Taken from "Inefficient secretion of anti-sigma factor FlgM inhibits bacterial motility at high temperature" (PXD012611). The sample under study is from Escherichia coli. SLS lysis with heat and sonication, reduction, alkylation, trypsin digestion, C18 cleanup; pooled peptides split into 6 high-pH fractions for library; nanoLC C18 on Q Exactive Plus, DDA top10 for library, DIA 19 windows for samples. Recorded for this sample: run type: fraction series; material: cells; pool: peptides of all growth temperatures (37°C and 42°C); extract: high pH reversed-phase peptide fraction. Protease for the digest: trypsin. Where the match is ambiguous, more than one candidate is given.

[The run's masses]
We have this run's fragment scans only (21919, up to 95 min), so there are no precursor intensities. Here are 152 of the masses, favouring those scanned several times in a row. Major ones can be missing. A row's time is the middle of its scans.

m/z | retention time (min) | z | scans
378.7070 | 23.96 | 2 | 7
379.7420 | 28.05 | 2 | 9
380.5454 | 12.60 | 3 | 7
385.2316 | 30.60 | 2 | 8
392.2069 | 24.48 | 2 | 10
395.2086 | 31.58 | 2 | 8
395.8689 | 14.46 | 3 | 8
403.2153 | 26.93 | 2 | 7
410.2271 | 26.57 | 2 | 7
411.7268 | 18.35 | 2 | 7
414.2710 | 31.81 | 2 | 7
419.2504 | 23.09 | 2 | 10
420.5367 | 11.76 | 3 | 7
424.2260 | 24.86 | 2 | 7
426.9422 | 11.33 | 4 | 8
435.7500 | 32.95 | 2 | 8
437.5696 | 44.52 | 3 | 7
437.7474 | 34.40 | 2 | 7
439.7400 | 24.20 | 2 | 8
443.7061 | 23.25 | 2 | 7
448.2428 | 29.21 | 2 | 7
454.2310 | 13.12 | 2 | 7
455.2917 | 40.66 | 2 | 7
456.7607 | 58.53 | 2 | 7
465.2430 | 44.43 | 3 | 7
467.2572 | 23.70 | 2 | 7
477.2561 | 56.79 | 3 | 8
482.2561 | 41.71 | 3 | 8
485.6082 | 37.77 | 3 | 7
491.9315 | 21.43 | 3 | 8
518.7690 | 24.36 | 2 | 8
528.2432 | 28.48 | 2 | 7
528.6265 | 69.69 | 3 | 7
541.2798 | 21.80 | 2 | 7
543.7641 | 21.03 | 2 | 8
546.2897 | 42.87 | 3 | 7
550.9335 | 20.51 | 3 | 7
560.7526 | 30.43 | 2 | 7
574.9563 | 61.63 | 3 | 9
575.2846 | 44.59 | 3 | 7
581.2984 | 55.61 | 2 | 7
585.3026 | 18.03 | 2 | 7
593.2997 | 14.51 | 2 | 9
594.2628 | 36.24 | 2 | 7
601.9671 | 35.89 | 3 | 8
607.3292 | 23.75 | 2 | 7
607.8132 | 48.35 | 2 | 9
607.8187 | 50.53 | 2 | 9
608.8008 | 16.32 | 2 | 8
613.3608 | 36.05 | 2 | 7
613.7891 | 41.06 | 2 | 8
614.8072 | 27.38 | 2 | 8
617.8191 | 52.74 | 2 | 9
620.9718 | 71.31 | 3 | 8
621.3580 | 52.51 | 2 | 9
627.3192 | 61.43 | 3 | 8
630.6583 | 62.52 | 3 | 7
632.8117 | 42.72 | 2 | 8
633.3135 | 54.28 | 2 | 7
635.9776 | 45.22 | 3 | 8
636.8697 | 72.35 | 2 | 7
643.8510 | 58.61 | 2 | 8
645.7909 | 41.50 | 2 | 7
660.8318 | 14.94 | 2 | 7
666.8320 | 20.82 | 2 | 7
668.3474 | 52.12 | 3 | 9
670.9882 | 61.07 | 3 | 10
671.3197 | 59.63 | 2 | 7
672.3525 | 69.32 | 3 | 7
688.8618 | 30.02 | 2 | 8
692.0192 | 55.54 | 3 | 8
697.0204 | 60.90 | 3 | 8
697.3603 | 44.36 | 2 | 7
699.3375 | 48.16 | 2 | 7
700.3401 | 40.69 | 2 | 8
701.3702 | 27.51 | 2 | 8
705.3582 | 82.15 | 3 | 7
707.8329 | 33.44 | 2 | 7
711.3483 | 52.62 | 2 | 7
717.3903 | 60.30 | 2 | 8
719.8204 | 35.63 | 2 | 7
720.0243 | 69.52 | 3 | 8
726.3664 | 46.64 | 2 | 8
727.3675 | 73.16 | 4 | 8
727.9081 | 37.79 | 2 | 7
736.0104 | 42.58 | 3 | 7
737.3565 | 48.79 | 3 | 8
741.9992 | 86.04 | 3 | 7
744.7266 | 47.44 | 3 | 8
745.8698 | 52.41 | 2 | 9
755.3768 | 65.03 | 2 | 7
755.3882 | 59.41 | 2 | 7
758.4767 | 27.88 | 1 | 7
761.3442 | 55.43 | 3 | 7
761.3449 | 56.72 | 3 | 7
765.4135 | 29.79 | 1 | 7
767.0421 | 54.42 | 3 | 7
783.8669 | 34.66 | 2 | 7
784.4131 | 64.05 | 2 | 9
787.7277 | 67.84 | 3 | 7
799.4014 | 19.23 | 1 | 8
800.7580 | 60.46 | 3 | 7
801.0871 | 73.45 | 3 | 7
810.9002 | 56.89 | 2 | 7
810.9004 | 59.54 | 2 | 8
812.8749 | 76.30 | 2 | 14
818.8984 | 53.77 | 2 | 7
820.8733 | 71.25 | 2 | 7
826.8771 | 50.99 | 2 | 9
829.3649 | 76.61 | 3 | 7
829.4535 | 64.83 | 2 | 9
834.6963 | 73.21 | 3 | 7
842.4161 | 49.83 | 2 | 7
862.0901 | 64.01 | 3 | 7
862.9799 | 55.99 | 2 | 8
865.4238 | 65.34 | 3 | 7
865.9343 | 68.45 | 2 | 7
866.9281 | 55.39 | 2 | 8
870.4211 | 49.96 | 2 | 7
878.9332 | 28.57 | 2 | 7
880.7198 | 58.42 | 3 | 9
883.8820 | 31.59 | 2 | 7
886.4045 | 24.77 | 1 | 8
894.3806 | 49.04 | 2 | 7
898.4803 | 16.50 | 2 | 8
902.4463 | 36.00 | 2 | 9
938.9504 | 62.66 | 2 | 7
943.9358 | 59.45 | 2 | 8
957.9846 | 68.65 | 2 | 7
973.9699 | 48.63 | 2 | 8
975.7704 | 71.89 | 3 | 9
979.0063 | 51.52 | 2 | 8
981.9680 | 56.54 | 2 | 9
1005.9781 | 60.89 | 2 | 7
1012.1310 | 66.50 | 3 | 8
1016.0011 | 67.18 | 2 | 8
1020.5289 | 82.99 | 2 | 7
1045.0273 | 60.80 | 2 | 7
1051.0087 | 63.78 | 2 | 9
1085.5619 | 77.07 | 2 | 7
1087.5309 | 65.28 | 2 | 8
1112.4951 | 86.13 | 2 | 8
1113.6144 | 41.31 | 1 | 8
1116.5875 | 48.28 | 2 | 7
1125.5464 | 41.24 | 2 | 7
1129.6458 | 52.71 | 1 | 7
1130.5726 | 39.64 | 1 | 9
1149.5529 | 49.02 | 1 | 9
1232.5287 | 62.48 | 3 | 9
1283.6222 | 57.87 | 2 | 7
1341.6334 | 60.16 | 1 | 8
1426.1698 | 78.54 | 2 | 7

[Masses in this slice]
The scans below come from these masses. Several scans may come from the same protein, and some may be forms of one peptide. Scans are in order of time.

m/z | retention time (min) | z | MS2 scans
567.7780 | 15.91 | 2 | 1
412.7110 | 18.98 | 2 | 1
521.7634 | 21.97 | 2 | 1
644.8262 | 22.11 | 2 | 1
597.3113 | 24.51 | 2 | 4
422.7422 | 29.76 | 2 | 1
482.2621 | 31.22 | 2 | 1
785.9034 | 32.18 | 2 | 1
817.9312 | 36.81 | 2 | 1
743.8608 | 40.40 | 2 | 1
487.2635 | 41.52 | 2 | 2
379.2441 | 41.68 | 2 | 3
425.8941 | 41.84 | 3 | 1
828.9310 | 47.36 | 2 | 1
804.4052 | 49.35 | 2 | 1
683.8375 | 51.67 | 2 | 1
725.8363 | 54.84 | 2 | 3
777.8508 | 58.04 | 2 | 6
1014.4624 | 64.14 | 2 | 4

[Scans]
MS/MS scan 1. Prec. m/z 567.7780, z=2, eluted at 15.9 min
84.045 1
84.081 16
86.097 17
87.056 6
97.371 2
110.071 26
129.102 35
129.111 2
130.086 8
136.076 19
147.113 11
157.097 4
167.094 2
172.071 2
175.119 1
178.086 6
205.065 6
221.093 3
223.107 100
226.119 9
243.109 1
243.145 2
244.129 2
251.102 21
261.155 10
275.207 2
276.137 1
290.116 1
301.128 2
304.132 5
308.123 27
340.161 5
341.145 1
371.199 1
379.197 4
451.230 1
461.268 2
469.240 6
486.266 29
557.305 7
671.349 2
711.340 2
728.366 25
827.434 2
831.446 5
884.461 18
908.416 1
Annotation: 147.113 y1 +K | 261.155 y2 +N | 486.266 y4 +PQ | 557.305 y5 +A | 671.349 y6 +N | 728.366 y7 +G | 827.434 y8 +V | 884.461 y9 +G | 251.102 b2 +SY | 308.123 b3 +G | 129.102 y1-H2O | 130.086 y1-NH3 | 243.145 y2-H2O | 244.129 y2-NH3 | 469.240 y4-NH3 | 711.340 y7-NH3 | 290.116 b3-H2O | 223.107 a2 | 157.097 internal GV | 172.071 internal GN | 221.093 internal YG | 226.119 internal PQ | 243.109 internal QN | 340.161 internal PQN | 84.045 immonium Q-NH3 | 84.081 immonium K-NH3 | 87.056 immonium N | 136.076 immonium Y
Likeliest peptide: SYGVGNAPQNK
Probability: 0.99
Protein: L-asparaginase 1 (ansA, P0A963)

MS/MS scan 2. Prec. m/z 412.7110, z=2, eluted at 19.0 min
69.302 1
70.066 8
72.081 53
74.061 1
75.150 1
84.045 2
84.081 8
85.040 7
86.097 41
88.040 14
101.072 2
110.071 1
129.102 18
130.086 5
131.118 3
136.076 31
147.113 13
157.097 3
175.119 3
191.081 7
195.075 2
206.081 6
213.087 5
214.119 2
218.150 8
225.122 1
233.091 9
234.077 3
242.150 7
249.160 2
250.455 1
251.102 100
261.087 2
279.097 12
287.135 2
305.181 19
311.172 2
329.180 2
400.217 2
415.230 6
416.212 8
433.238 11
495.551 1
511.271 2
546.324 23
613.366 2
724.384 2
Annotation: 147.113 y1 +K | 218.150 y2 +A | 305.181 y3 +S | 433.238 y4 +Q | 546.324 y5 +L | 279.097 b2 +DY | 129.102 y1-H2O | 130.086 y1-NH3 | 415.230 y4-H2O | 416.212 y4-NH3 | 261.087 b2-H2O | 88.040 a1 | 251.102 a2 | 242.150 internal LQ | 287.135 internal QSA | 311.172 internal LQS-H2O | 329.180 internal LQS | 400.217 internal LQSA | 84.045 immonium Q-NH3 | 84.081 immonium K-NH3 | 86.097 immonium L/I | 101.072 immonium Q | 136.076 immonium Y
Likeliest peptide: DYLQSAK
Probability: 0.99
Protein: D-tagatose-1,6-bisphosphate aldolase subunit GatY (gatY, Q8X4R2)

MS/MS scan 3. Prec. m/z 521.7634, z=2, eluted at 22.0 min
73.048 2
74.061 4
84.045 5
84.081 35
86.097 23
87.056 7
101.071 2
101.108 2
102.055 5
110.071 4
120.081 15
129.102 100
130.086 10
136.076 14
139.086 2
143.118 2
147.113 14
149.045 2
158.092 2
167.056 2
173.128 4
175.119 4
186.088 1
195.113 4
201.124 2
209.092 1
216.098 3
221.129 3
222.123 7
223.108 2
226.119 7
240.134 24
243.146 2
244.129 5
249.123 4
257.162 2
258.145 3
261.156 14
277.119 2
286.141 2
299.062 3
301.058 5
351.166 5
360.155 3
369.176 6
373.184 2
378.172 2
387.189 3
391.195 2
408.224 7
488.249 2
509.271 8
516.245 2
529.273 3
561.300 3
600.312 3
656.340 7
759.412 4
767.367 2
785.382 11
Annotation: 147.113 y1 +K | 261.156 y2 +N | 408.224 y3 +F | 509.271 y4 +T | 656.340 y5 +F | 785.382 y6 +E | 258.145 b2 +EK | 387.189 b3 +E | 129.102 y1-H2O | 130.086 y1-NH3 | 243.146 y2-H2O | 244.129 y2-NH3 | 391.195 y3-NH3 | 767.367 y6-H2O | 240.134 b2-H2O | 369.176 b3-H2O | 516.245 b4-H2O | 102.055 a1 | 74.061 immonium T | 84.045 immonium E-H2O | 84.081 immonium K-NH3 | 87.056 immonium N | 101.108 immonium K | 120.081 immonium F
Likeliest peptide: EKEFTFNK
Probability: 0.99
Protein: D-alanyl-D-alanine carboxypeptidase DacC (dacC, P08506)

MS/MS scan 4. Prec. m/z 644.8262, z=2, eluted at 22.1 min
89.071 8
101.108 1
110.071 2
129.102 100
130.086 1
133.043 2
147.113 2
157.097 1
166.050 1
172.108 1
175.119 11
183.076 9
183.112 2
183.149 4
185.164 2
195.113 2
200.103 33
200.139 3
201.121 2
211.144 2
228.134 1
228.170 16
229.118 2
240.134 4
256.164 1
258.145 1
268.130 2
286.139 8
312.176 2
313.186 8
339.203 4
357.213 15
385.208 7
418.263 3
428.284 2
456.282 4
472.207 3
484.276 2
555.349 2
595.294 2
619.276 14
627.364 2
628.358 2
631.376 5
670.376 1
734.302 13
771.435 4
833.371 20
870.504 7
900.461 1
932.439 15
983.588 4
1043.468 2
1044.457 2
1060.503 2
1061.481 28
Annotation: 175.119 y1 +R | 312.176 y2 +H | 472.207 y3 +C[Carbamidomethyl] | 619.276 y4 +F | 734.302 y5 +D | 833.371 y6 +V | 932.439 y7 +V | 1061.481 y8 +E | 595.294 y9++ +K | 228.170 b2 +VK | 357.213 b3 +E | 456.282 b4 +V | 555.349 b5 +V | 670.376 b6 +D | 1043.468 y8-H2O | 1044.457 y8-NH3 | 211.144 b2-NH3 | 339.203 b3-H2O | 428.284 a4 | 101.108 immonium K | 110.071 immonium H | 133.043 immonium C(cam)
Likeliest peptide: VKEVVDFC[Carbamidomethyl]HR
Probability: 0.99
Protein: D-tagatose-1,6-bisphosphate aldolase subunit GatY (gatY, Q8X4R2)

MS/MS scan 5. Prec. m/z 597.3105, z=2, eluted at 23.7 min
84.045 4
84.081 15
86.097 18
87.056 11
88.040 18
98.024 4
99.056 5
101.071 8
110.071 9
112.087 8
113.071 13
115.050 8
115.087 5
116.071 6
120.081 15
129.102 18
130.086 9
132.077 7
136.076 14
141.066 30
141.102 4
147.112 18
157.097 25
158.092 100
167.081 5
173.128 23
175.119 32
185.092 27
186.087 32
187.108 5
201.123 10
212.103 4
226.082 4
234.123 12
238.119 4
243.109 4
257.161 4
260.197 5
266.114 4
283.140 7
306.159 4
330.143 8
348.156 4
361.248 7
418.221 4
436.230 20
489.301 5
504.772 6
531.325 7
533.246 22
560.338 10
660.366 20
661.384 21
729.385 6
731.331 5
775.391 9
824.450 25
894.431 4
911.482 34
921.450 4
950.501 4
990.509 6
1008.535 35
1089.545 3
Annotation: 147.112 y1 +K | 260.197 y2 +L | 361.248 y3 +T | 489.301 y4 +Q | 560.338 y5 +A | 661.384 y6 +T | 824.450 y7 +Y | 911.482 y8 +S | 1008.535 y9 +P | 504.772 y9++ | 186.087 b2 +NA | 283.140 b3 +P | 129.102 y1-H2O | 130.086 y1-NH3 | 266.114 b3-NH3 | 87.056 a1 | 158.092 a2 | 157.097 internal PS-CO | 167.081 internal PS-H2O | 185.092 internal PS | 330.143 internal PSY-H2O | 348.156 internal PSY | 84.045 immonium Q-NH3 | 84.081 immonium K-NH3 | 86.097 immonium L/I | 101.071 immonium Q | 136.076 immonium Y
Likeliest peptide: NAPSYTAQTLK
Probability: 0.99
Protein: Nicotinate-nucleotide adenylyltransferase (nadD, Q8XBP0)

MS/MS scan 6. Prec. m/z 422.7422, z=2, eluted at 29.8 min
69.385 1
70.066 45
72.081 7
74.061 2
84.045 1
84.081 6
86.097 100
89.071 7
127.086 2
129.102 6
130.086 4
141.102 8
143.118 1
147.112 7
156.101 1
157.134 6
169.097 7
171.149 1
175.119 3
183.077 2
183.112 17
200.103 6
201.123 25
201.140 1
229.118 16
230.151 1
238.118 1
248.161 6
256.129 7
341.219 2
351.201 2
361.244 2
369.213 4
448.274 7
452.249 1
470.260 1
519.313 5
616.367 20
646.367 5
Annotation: 147.112 y1 +K | 248.161 y2 +T | 361.244 y3 +L | 448.274 y4 +S | 519.313 y5 +A | 616.367 y6 +P | 229.118 b2 +LD | 129.102 y1-H2O | 130.086 y1-NH3 | 230.151 y2-H2O | 201.123 a2 | 141.102 internal PA-CO | 169.097 internal PA | 238.118 internal PAS-H2O | 256.129 internal PAS | 369.213 internal PASL | 470.260 internal PASLT | 70.066 immonium P | 74.061 immonium T | 84.081 immonium K-NH3 | 86.097 immonium L/I
Likeliest peptide: LDPASLTK
Probability: 0.99
Protein: D-alanyl-D-alanine carboxypeptidase DacC (dacC, P08506)

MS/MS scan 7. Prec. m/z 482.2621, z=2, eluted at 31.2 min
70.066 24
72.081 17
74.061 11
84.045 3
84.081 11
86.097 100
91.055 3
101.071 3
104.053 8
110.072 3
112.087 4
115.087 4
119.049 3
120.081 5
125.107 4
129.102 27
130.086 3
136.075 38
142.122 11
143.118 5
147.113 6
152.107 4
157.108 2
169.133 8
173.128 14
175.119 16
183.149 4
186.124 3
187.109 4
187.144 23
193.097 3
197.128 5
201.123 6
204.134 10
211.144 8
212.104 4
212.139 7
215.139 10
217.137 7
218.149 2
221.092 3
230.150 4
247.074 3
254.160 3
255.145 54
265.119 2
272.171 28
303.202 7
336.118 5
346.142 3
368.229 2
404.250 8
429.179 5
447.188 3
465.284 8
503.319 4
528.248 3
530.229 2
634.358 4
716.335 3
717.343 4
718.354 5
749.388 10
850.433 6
Annotation: 147.113 y1 +K | 204.134 y2 +G | 303.202 y3 +V | 404.250 y4 +T | 503.319 y5 +V | 634.358 y6 +M | 749.388 y7 +D | 850.433 y8 +T | 215.139 b2 +LT | 129.102 y1-H2O | 130.086 y1-NH3 | 186.124 y2-H2O | 187.109 y2-NH3 | 197.128 b2-H2O | 187.144 a2 | 346.142 internal DMV | 447.188 internal TDMV | 72.081 immonium V | 74.061 immonium T | 84.081 immonium K-NH3 | 86.097 immonium L/I | 104.053 immonium M
Likeliest peptide: LTDMVTVGK
Probability: 0.99
Protein: D-alanyl-D-alanine carboxypeptidase DacC (dacC, P08506)

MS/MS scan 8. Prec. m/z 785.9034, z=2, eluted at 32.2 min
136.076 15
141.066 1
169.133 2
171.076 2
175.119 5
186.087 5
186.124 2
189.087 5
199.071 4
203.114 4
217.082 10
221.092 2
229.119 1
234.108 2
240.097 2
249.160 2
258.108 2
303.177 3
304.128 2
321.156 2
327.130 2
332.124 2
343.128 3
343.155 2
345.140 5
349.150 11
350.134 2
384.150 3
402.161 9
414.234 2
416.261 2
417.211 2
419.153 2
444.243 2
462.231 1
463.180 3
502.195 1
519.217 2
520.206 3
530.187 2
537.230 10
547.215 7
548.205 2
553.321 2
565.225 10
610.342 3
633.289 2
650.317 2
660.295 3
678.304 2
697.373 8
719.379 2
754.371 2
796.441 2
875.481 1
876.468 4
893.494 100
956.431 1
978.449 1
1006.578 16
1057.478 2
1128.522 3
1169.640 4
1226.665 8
Annotation: 175.119 y1 +R | 303.177 y2 +Q | 416.261 y3 +L | 553.321 y4 +H | 610.342 y5 +G | 697.373 y6 +S | 796.441 y7 +V | 893.494 y8 +P | 1006.578 y9 +I | 1169.640 y10 +Y | 1226.665 y11 +G | 217.082 b2 +SE | 345.140 b3 +Q | 402.161 b4 +G | 565.225 b5 +Y | 678.304 b6 +I | 875.481 y8-H2O | 876.468 y8-NH3 | 199.071 b2-H2O | 327.130 b3-H2O | 384.150 b4-H2O | 547.215 b5-H2O | 660.295 b6-H2O | 189.087 a2 | 537.230 a5 | 650.317 a6 | 186.087 internal QG | 221.092 internal GY | 240.097 internal EQ-H2O | 258.108 internal EQ | 349.150 internal QGY | 462.231 internal QGYI | 136.076 immonium Y
Likeliest peptide: SEQGYIPVSGHLQR
Probability: 0.99
Protein: L-asparaginase 1 (ansA, P0A963)

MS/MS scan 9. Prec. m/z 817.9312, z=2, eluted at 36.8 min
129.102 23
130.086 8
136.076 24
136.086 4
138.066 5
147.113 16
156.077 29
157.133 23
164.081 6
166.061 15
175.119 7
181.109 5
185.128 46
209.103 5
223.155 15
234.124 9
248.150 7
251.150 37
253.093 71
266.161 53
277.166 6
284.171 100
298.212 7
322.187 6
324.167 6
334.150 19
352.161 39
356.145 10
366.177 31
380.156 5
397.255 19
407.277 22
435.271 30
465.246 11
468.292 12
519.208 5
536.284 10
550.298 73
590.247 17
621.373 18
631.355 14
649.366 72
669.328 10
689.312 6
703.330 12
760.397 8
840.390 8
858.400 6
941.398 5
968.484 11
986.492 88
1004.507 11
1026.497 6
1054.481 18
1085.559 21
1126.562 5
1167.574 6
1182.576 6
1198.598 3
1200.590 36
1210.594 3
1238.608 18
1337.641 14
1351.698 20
Annotation: 147.113 y1 +K | 284.171 y2 +H | 397.255 y3 +I | 468.292 y4 +A | 631.355 y5 +Y | 760.397 y6 +E | 986.492 y8 +PE | 1085.559 y9 +V | 1200.590 y10 +D | 1337.641 y11 +H | 669.328 y11++ | 185.128 b2 +AL | 298.212 b3 +I | 435.271 b4 +H | 550.298 b5 +D | 649.366 b6 +V | 1004.507 b9 +PEE | 1167.574 b10 +Y | 1238.608 b11 +A | 1351.698 b12 +I | 129.102 y1-H2O | 130.086 y1-NH3 | 266.161 y2-H2O | 968.484 y8-H2O | 1182.576 y10-H2O | 157.133 a2 | 407.277 a4 | 621.373 a6 | 223.155 internal IH-CO | 251.150 internal IH | 253.093 internal HD | 322.187 internal AIH | 352.161 internal HDV | 356.145 internal PEE | 366.177 internal IHD | 465.246 internal IHDV | 519.208 internal PEEY | 590.247 internal PEEYA | 703.330 internal PEEYAI | 136.076 immonium Y
Likeliest peptide: ALIHDVPEEYAIHK
Probability: 0.99
Protein: D-alanyl-D-alanine carboxypeptidase DacC (dacC, P08506)

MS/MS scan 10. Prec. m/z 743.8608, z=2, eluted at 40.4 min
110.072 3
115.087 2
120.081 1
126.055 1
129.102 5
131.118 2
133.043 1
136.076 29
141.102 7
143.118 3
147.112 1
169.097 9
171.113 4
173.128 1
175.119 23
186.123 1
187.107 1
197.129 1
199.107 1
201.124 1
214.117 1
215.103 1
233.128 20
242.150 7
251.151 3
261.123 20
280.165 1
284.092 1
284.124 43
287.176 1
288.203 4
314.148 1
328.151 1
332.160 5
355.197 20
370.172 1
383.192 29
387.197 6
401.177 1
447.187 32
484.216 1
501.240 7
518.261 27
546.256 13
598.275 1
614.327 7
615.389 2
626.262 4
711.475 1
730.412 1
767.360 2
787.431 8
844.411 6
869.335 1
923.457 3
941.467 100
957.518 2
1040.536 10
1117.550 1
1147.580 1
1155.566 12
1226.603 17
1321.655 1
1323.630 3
Annotation: 175.119 y1 +R | 387.197 y3 +PD | 501.240 y4 +N | 614.327 y5 +I | 844.411 y7 +TE | 941.467 y8 +P | 1040.536 y9 +V | 1155.566 y10 +D | 1226.603 y11 +A | 261.123 b2 +YP | 332.160 b3 +A | 447.187 b4 +D | 546.256 b5 +V | 370.172 y3-NH3 | 484.216 y4-NH3 | 923.457 y8-H2O | 314.148 b3-H2O | 233.128 a2 | 518.261 a5 | 141.102 internal PA-CO | 169.097 internal PA | 171.113 internal PT-CO | 187.107 internal DV-CO | 197.129 internal VP | 199.107 internal PT | 215.103 internal DV | 284.124 internal PAD | 328.151 internal PTE | 383.192 internal PADV | 136.076 immonium Y
Likeliest peptide: YPADVPTEINPDR
Probability: 0.99
Protein: Long-chain-fatty-acid--CoA ligase (fadD, Q8XDR6)

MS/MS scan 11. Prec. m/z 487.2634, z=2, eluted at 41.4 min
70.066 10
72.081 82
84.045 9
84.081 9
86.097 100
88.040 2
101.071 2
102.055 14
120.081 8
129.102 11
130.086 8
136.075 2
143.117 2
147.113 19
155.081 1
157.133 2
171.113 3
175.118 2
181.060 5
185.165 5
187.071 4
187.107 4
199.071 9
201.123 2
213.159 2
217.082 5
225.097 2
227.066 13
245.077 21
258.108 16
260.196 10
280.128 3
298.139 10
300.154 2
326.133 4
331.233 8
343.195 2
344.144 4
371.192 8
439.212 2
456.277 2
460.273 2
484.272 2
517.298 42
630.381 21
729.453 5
Annotation: 147.113 y1 +K | 260.196 y2 +L | 331.233 y3 +A | 460.273 y4 +E | 517.298 y5 +G | 630.381 y6 +L | 729.453 y7 +V | 245.077 b2 +ED | 344.144 b3 +V | 129.102 y1-H2O | 130.086 y1-NH3 | 227.066 b2-H2O | 326.133 b3-H2O | 102.055 a1 | 217.082 a2 | 143.117 internal LG-CO | 171.113 internal LG | 185.165 internal VL-CO | 187.071 internal GE | 213.159 internal VL | 258.108 internal GEA | 300.154 internal LGE | 371.192 internal LGEA | 72.081 immonium V | 84.045 immonium E-H2O | 84.081 immonium K-NH3 | 86.097 immonium L/I | 88.040 immonium D
Likeliest peptide: EDVLGEALK
Probability: 0.99
Protein: HTH-type transcriptional regulator YjdC (yjdC, P0ACU7)

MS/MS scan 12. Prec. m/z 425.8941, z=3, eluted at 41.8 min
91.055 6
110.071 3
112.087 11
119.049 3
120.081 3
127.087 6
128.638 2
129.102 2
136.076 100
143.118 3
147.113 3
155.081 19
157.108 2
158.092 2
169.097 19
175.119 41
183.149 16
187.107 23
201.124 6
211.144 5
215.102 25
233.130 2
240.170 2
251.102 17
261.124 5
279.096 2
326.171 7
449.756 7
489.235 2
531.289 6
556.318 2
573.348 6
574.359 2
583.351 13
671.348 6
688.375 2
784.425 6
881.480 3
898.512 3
Annotation: 175.119 y1 +R | 573.348 y4 +ELR | 688.375 y5 +D | 898.512 y7 +PL | 449.756 y7++ | 531.289 y8++ +Y | 215.102 b2 +VD | 157.108 y1-H2O | 158.092 y1-NH3 | 556.318 y4-NH3 | 671.348 y5-NH3 | 784.425 y6-NH3 | 881.480 y7-NH3 | 187.107 a2 | 183.149 internal PL-CO | 211.144 internal PL | 233.130 internal YP-CO | 251.102 internal DY-CO | 261.124 internal YP | 279.096 internal DY | 326.171 internal PLD | 489.235 internal DYPL | 112.087 immonium R-NH3 | 136.076 immonium Y
Likeliest peptide: VDYPLDELRR
Probability: 0.99
Protein: HTH-type transcriptional regulator YjdC (yjdC, P0ACU7)

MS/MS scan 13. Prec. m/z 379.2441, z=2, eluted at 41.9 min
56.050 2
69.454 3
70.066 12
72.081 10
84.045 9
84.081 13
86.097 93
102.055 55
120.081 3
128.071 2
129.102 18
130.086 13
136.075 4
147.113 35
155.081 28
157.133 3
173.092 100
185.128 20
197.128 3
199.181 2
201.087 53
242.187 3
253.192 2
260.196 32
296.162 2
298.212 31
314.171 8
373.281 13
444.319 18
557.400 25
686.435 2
Annotation: 147.113 y1 +K | 260.196 y2 +L | 373.281 y3 +L | 444.319 y4 +A | 557.400 y5 +L | 201.087 b2 +AE | 314.171 b3 +L | 129.102 y1-H2O | 130.086 y1-NH3 | 242.187 y2-H2O | 296.162 b3-H2O | 173.092 a2 | 157.133 internal LA-CO | 185.128 internal LA | 298.212 internal LAL | 84.045 immonium E-H2O | 84.081 immonium K-NH3 | 86.097 immonium L/I | 102.055 immonium E
Likeliest peptide: AELALLK
Probability: 0.85
Close rivals: EALALIK (0.15)
Protein: Phage shock protein A (pspA, P0AFM7)

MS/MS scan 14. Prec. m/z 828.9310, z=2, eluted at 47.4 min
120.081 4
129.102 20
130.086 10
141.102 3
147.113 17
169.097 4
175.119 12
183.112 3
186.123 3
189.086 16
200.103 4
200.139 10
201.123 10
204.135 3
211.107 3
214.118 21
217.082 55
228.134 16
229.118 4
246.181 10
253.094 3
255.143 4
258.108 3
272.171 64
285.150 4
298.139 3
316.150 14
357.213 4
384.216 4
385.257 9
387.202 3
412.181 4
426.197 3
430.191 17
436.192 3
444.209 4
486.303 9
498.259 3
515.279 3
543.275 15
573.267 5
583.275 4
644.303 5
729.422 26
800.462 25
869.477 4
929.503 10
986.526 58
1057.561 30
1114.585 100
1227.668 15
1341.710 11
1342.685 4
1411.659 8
Annotation: 175.119 y1 +R | 272.171 y2 +P | 385.257 y3 +I | 486.303 y4 +T | 729.422 y7 +GSV | 800.462 y8 +A | 929.503 y9 +E | 986.526 y10 +G | 1057.561 y11 +A | 1114.585 y12 +G | 1227.668 y13 +L | 1341.710 y14 +N | 217.082 b2 +SE | 316.150 b3 +V | 430.191 b4 +N | 543.275 b5 +L | 255.143 y2-NH3 | 298.139 b3-H2O | 412.181 b4-H2O | 583.275 b6-NH3 | 189.086 a2 | 515.279 a5 | 183.112 internal VT-H2O | 186.123 internal VN-CO | 200.139 internal NL-CO | 201.123 internal VT | 211.107 internal EV-H2O | 214.118 internal VN | 228.134 internal NL | 229.118 internal EV | 258.108 internal AGE
Likeliest peptide: SEVNLGAGEAGSVTIPR
Probability: 0.99
Protein: D-alanyl-D-alanine carboxypeptidase DacC (dacC, P08506)

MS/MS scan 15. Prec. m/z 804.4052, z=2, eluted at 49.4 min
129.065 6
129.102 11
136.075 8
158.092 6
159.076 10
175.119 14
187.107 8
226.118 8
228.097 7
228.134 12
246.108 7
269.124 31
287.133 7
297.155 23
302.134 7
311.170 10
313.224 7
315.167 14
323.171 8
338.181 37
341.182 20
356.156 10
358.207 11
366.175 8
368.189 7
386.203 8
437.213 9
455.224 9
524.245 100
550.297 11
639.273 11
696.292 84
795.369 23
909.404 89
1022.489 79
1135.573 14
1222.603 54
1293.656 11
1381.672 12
Annotation: 175.119 y1 +R | 338.181 y2 +Y | 524.245 y4 +GE | 639.273 y5 +N[Deamidated] | 696.292 y6 +G | 795.369 y7 +V | 909.404 y8 +N | 1022.489 y9 +I | 1135.573 y10 +I | 1222.603 y11 +S | 129.065 b2 +AG | 228.134 b3 +V | 315.167 b4 +S | 386.203 b5 +A | 158.092 y1-NH3 | 297.155 b4-H2O | 368.189 b5-H2O | 455.224 b6-H2O | 358.207 a5 | 159.076 internal SA | 187.107 internal VS | 228.097 internal SAS-H2O | 246.108 internal SAS | 136.075 immonium Y
Likeliest peptide: AGVSASIINVGN[Deamidated]GEYR
Probability: 0.99
Protein: Flagellar hook-associated protein 2 (fliD, P24216)

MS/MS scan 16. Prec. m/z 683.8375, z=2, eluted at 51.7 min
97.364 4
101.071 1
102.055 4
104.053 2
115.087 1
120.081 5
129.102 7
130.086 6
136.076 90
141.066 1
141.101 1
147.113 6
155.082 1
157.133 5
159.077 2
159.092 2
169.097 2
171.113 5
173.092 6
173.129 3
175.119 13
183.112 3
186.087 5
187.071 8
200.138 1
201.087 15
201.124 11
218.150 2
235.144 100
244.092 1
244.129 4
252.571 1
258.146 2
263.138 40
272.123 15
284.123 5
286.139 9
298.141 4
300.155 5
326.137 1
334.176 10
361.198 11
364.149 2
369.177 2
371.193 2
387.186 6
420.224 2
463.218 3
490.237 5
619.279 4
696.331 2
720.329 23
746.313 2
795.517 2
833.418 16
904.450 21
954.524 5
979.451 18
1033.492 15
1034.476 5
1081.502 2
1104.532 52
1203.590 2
Annotation: 175.119 y1 +R | 361.198 y2 +W | 490.237 y3 +E | 619.279 y4 +E | 720.329 y5 +T | 833.418 y6 +I | 904.450 y7 +A | 1033.492 y8 +E | 1104.532 y9 +A | 1203.590 y10 +V | 263.138 b2 +YV | 334.176 b3 +A | 463.218 b4 +E | 235.144 a2 | 171.113 internal VA | 173.092 internal AE-CO | 201.087 internal AE | 272.123 internal AEA | 300.155 internal VAE | 371.193 internal VAEA | 102.055 immonium E | 136.076 immonium Y | 159.092 immonium W
Likeliest peptide: YVAEAITEEWR
Probability: 0.99
Protein: Ubiquinone biosynthesis accessory factor UbiJ (ubiJ, P0ADP7)

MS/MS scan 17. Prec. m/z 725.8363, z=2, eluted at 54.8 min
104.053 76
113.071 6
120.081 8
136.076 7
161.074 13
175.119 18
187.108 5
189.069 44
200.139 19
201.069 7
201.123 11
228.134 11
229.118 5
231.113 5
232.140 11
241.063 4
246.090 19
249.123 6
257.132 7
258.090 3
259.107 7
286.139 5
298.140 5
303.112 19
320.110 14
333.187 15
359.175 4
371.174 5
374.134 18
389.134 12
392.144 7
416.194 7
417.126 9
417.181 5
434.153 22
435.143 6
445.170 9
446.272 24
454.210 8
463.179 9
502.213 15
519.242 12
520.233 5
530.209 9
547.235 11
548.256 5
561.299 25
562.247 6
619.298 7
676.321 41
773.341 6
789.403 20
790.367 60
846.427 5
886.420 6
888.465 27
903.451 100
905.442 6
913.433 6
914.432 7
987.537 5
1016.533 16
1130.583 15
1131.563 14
Annotation: -
Likeliest peptide: not identified

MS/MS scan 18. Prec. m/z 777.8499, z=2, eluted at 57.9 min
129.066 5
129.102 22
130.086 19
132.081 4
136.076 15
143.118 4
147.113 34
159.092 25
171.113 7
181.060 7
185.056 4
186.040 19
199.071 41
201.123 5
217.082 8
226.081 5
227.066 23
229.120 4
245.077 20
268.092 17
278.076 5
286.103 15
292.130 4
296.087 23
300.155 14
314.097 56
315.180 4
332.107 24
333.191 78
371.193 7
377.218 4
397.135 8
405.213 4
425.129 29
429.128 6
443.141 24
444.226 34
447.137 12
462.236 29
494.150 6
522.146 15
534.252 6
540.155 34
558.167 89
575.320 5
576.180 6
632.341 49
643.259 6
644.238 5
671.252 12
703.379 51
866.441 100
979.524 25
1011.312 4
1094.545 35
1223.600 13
Annotation: -
Likeliest peptide: unassigned

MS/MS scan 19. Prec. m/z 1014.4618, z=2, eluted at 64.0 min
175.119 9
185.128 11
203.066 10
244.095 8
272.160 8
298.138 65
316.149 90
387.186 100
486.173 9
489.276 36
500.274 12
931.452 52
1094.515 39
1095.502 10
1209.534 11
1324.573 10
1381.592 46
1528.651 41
Annotation: -
Likeliest peptide: unidentified

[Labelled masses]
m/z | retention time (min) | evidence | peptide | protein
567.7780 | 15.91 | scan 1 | SYGVGNAPQNK | ansA
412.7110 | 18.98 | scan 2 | DYLQSAK | gatY
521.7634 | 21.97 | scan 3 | EKEFTFNK | dacC
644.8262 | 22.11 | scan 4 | VKEVVDFC[Carbamidomethyl]HR | gatY
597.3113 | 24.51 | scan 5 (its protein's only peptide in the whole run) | NAPSYTAQTLK | nadD (rests on one peptide)
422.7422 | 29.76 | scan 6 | LDPASLTK | dacC
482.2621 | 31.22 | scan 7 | LTDMVTVGK | dacC
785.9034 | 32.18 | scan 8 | SEQGYIPVSGHLQR | ansA
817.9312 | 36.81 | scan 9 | ALIHDVPEEYAIHK | dacC
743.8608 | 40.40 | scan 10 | YPADVPTEINPDR | fadD
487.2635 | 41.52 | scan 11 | EDVLGEALK | yjdC
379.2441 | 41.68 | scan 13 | AELALLK | pspA
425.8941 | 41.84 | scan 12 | VDYPLDELRR | yjdC
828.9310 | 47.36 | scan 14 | SEVNLGAGEAGSVTIPR | dacC
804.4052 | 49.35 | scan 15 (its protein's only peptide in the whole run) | AGVSASIINVGN[Deamidated]GEYR | fliD (rests on one peptide)
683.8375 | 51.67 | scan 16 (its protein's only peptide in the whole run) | YVAEAITEEWR | ubiJ (rests on one peptide)
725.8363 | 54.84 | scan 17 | not assigned | -
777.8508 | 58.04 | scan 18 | not assigned | -
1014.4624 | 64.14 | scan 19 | not assigned | -

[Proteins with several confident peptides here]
- Scans 1 and 8: 2 peptides of L-asparaginase 1 (ansA, P0A963). These scans cover residues 20-33 and 241-251 of its 338 residues.
- Scans 2 and 4: 2 peptides of D-tagatose-1,6-bisphosphate aldolase subunit GatY (gatY, Q8X4R2). These scans cover residues 117-126 and 258-264 of its 284 residues.
- Scans 3, 6, 7, 9 and 14: 5 peptides of D-alanyl-D-alanine carboxypeptidase DacC (dacC, P08506). These scans cover residues 62-69, 87-95, 193-214 and 308-324 of its 400 residues.
- Scans 11 and 12: 2 peptides of HTH-type transcriptional regulator YjdC (yjdC, P0ACU7). These scans cover residues 4-12 and 31-40 of its 191 residues.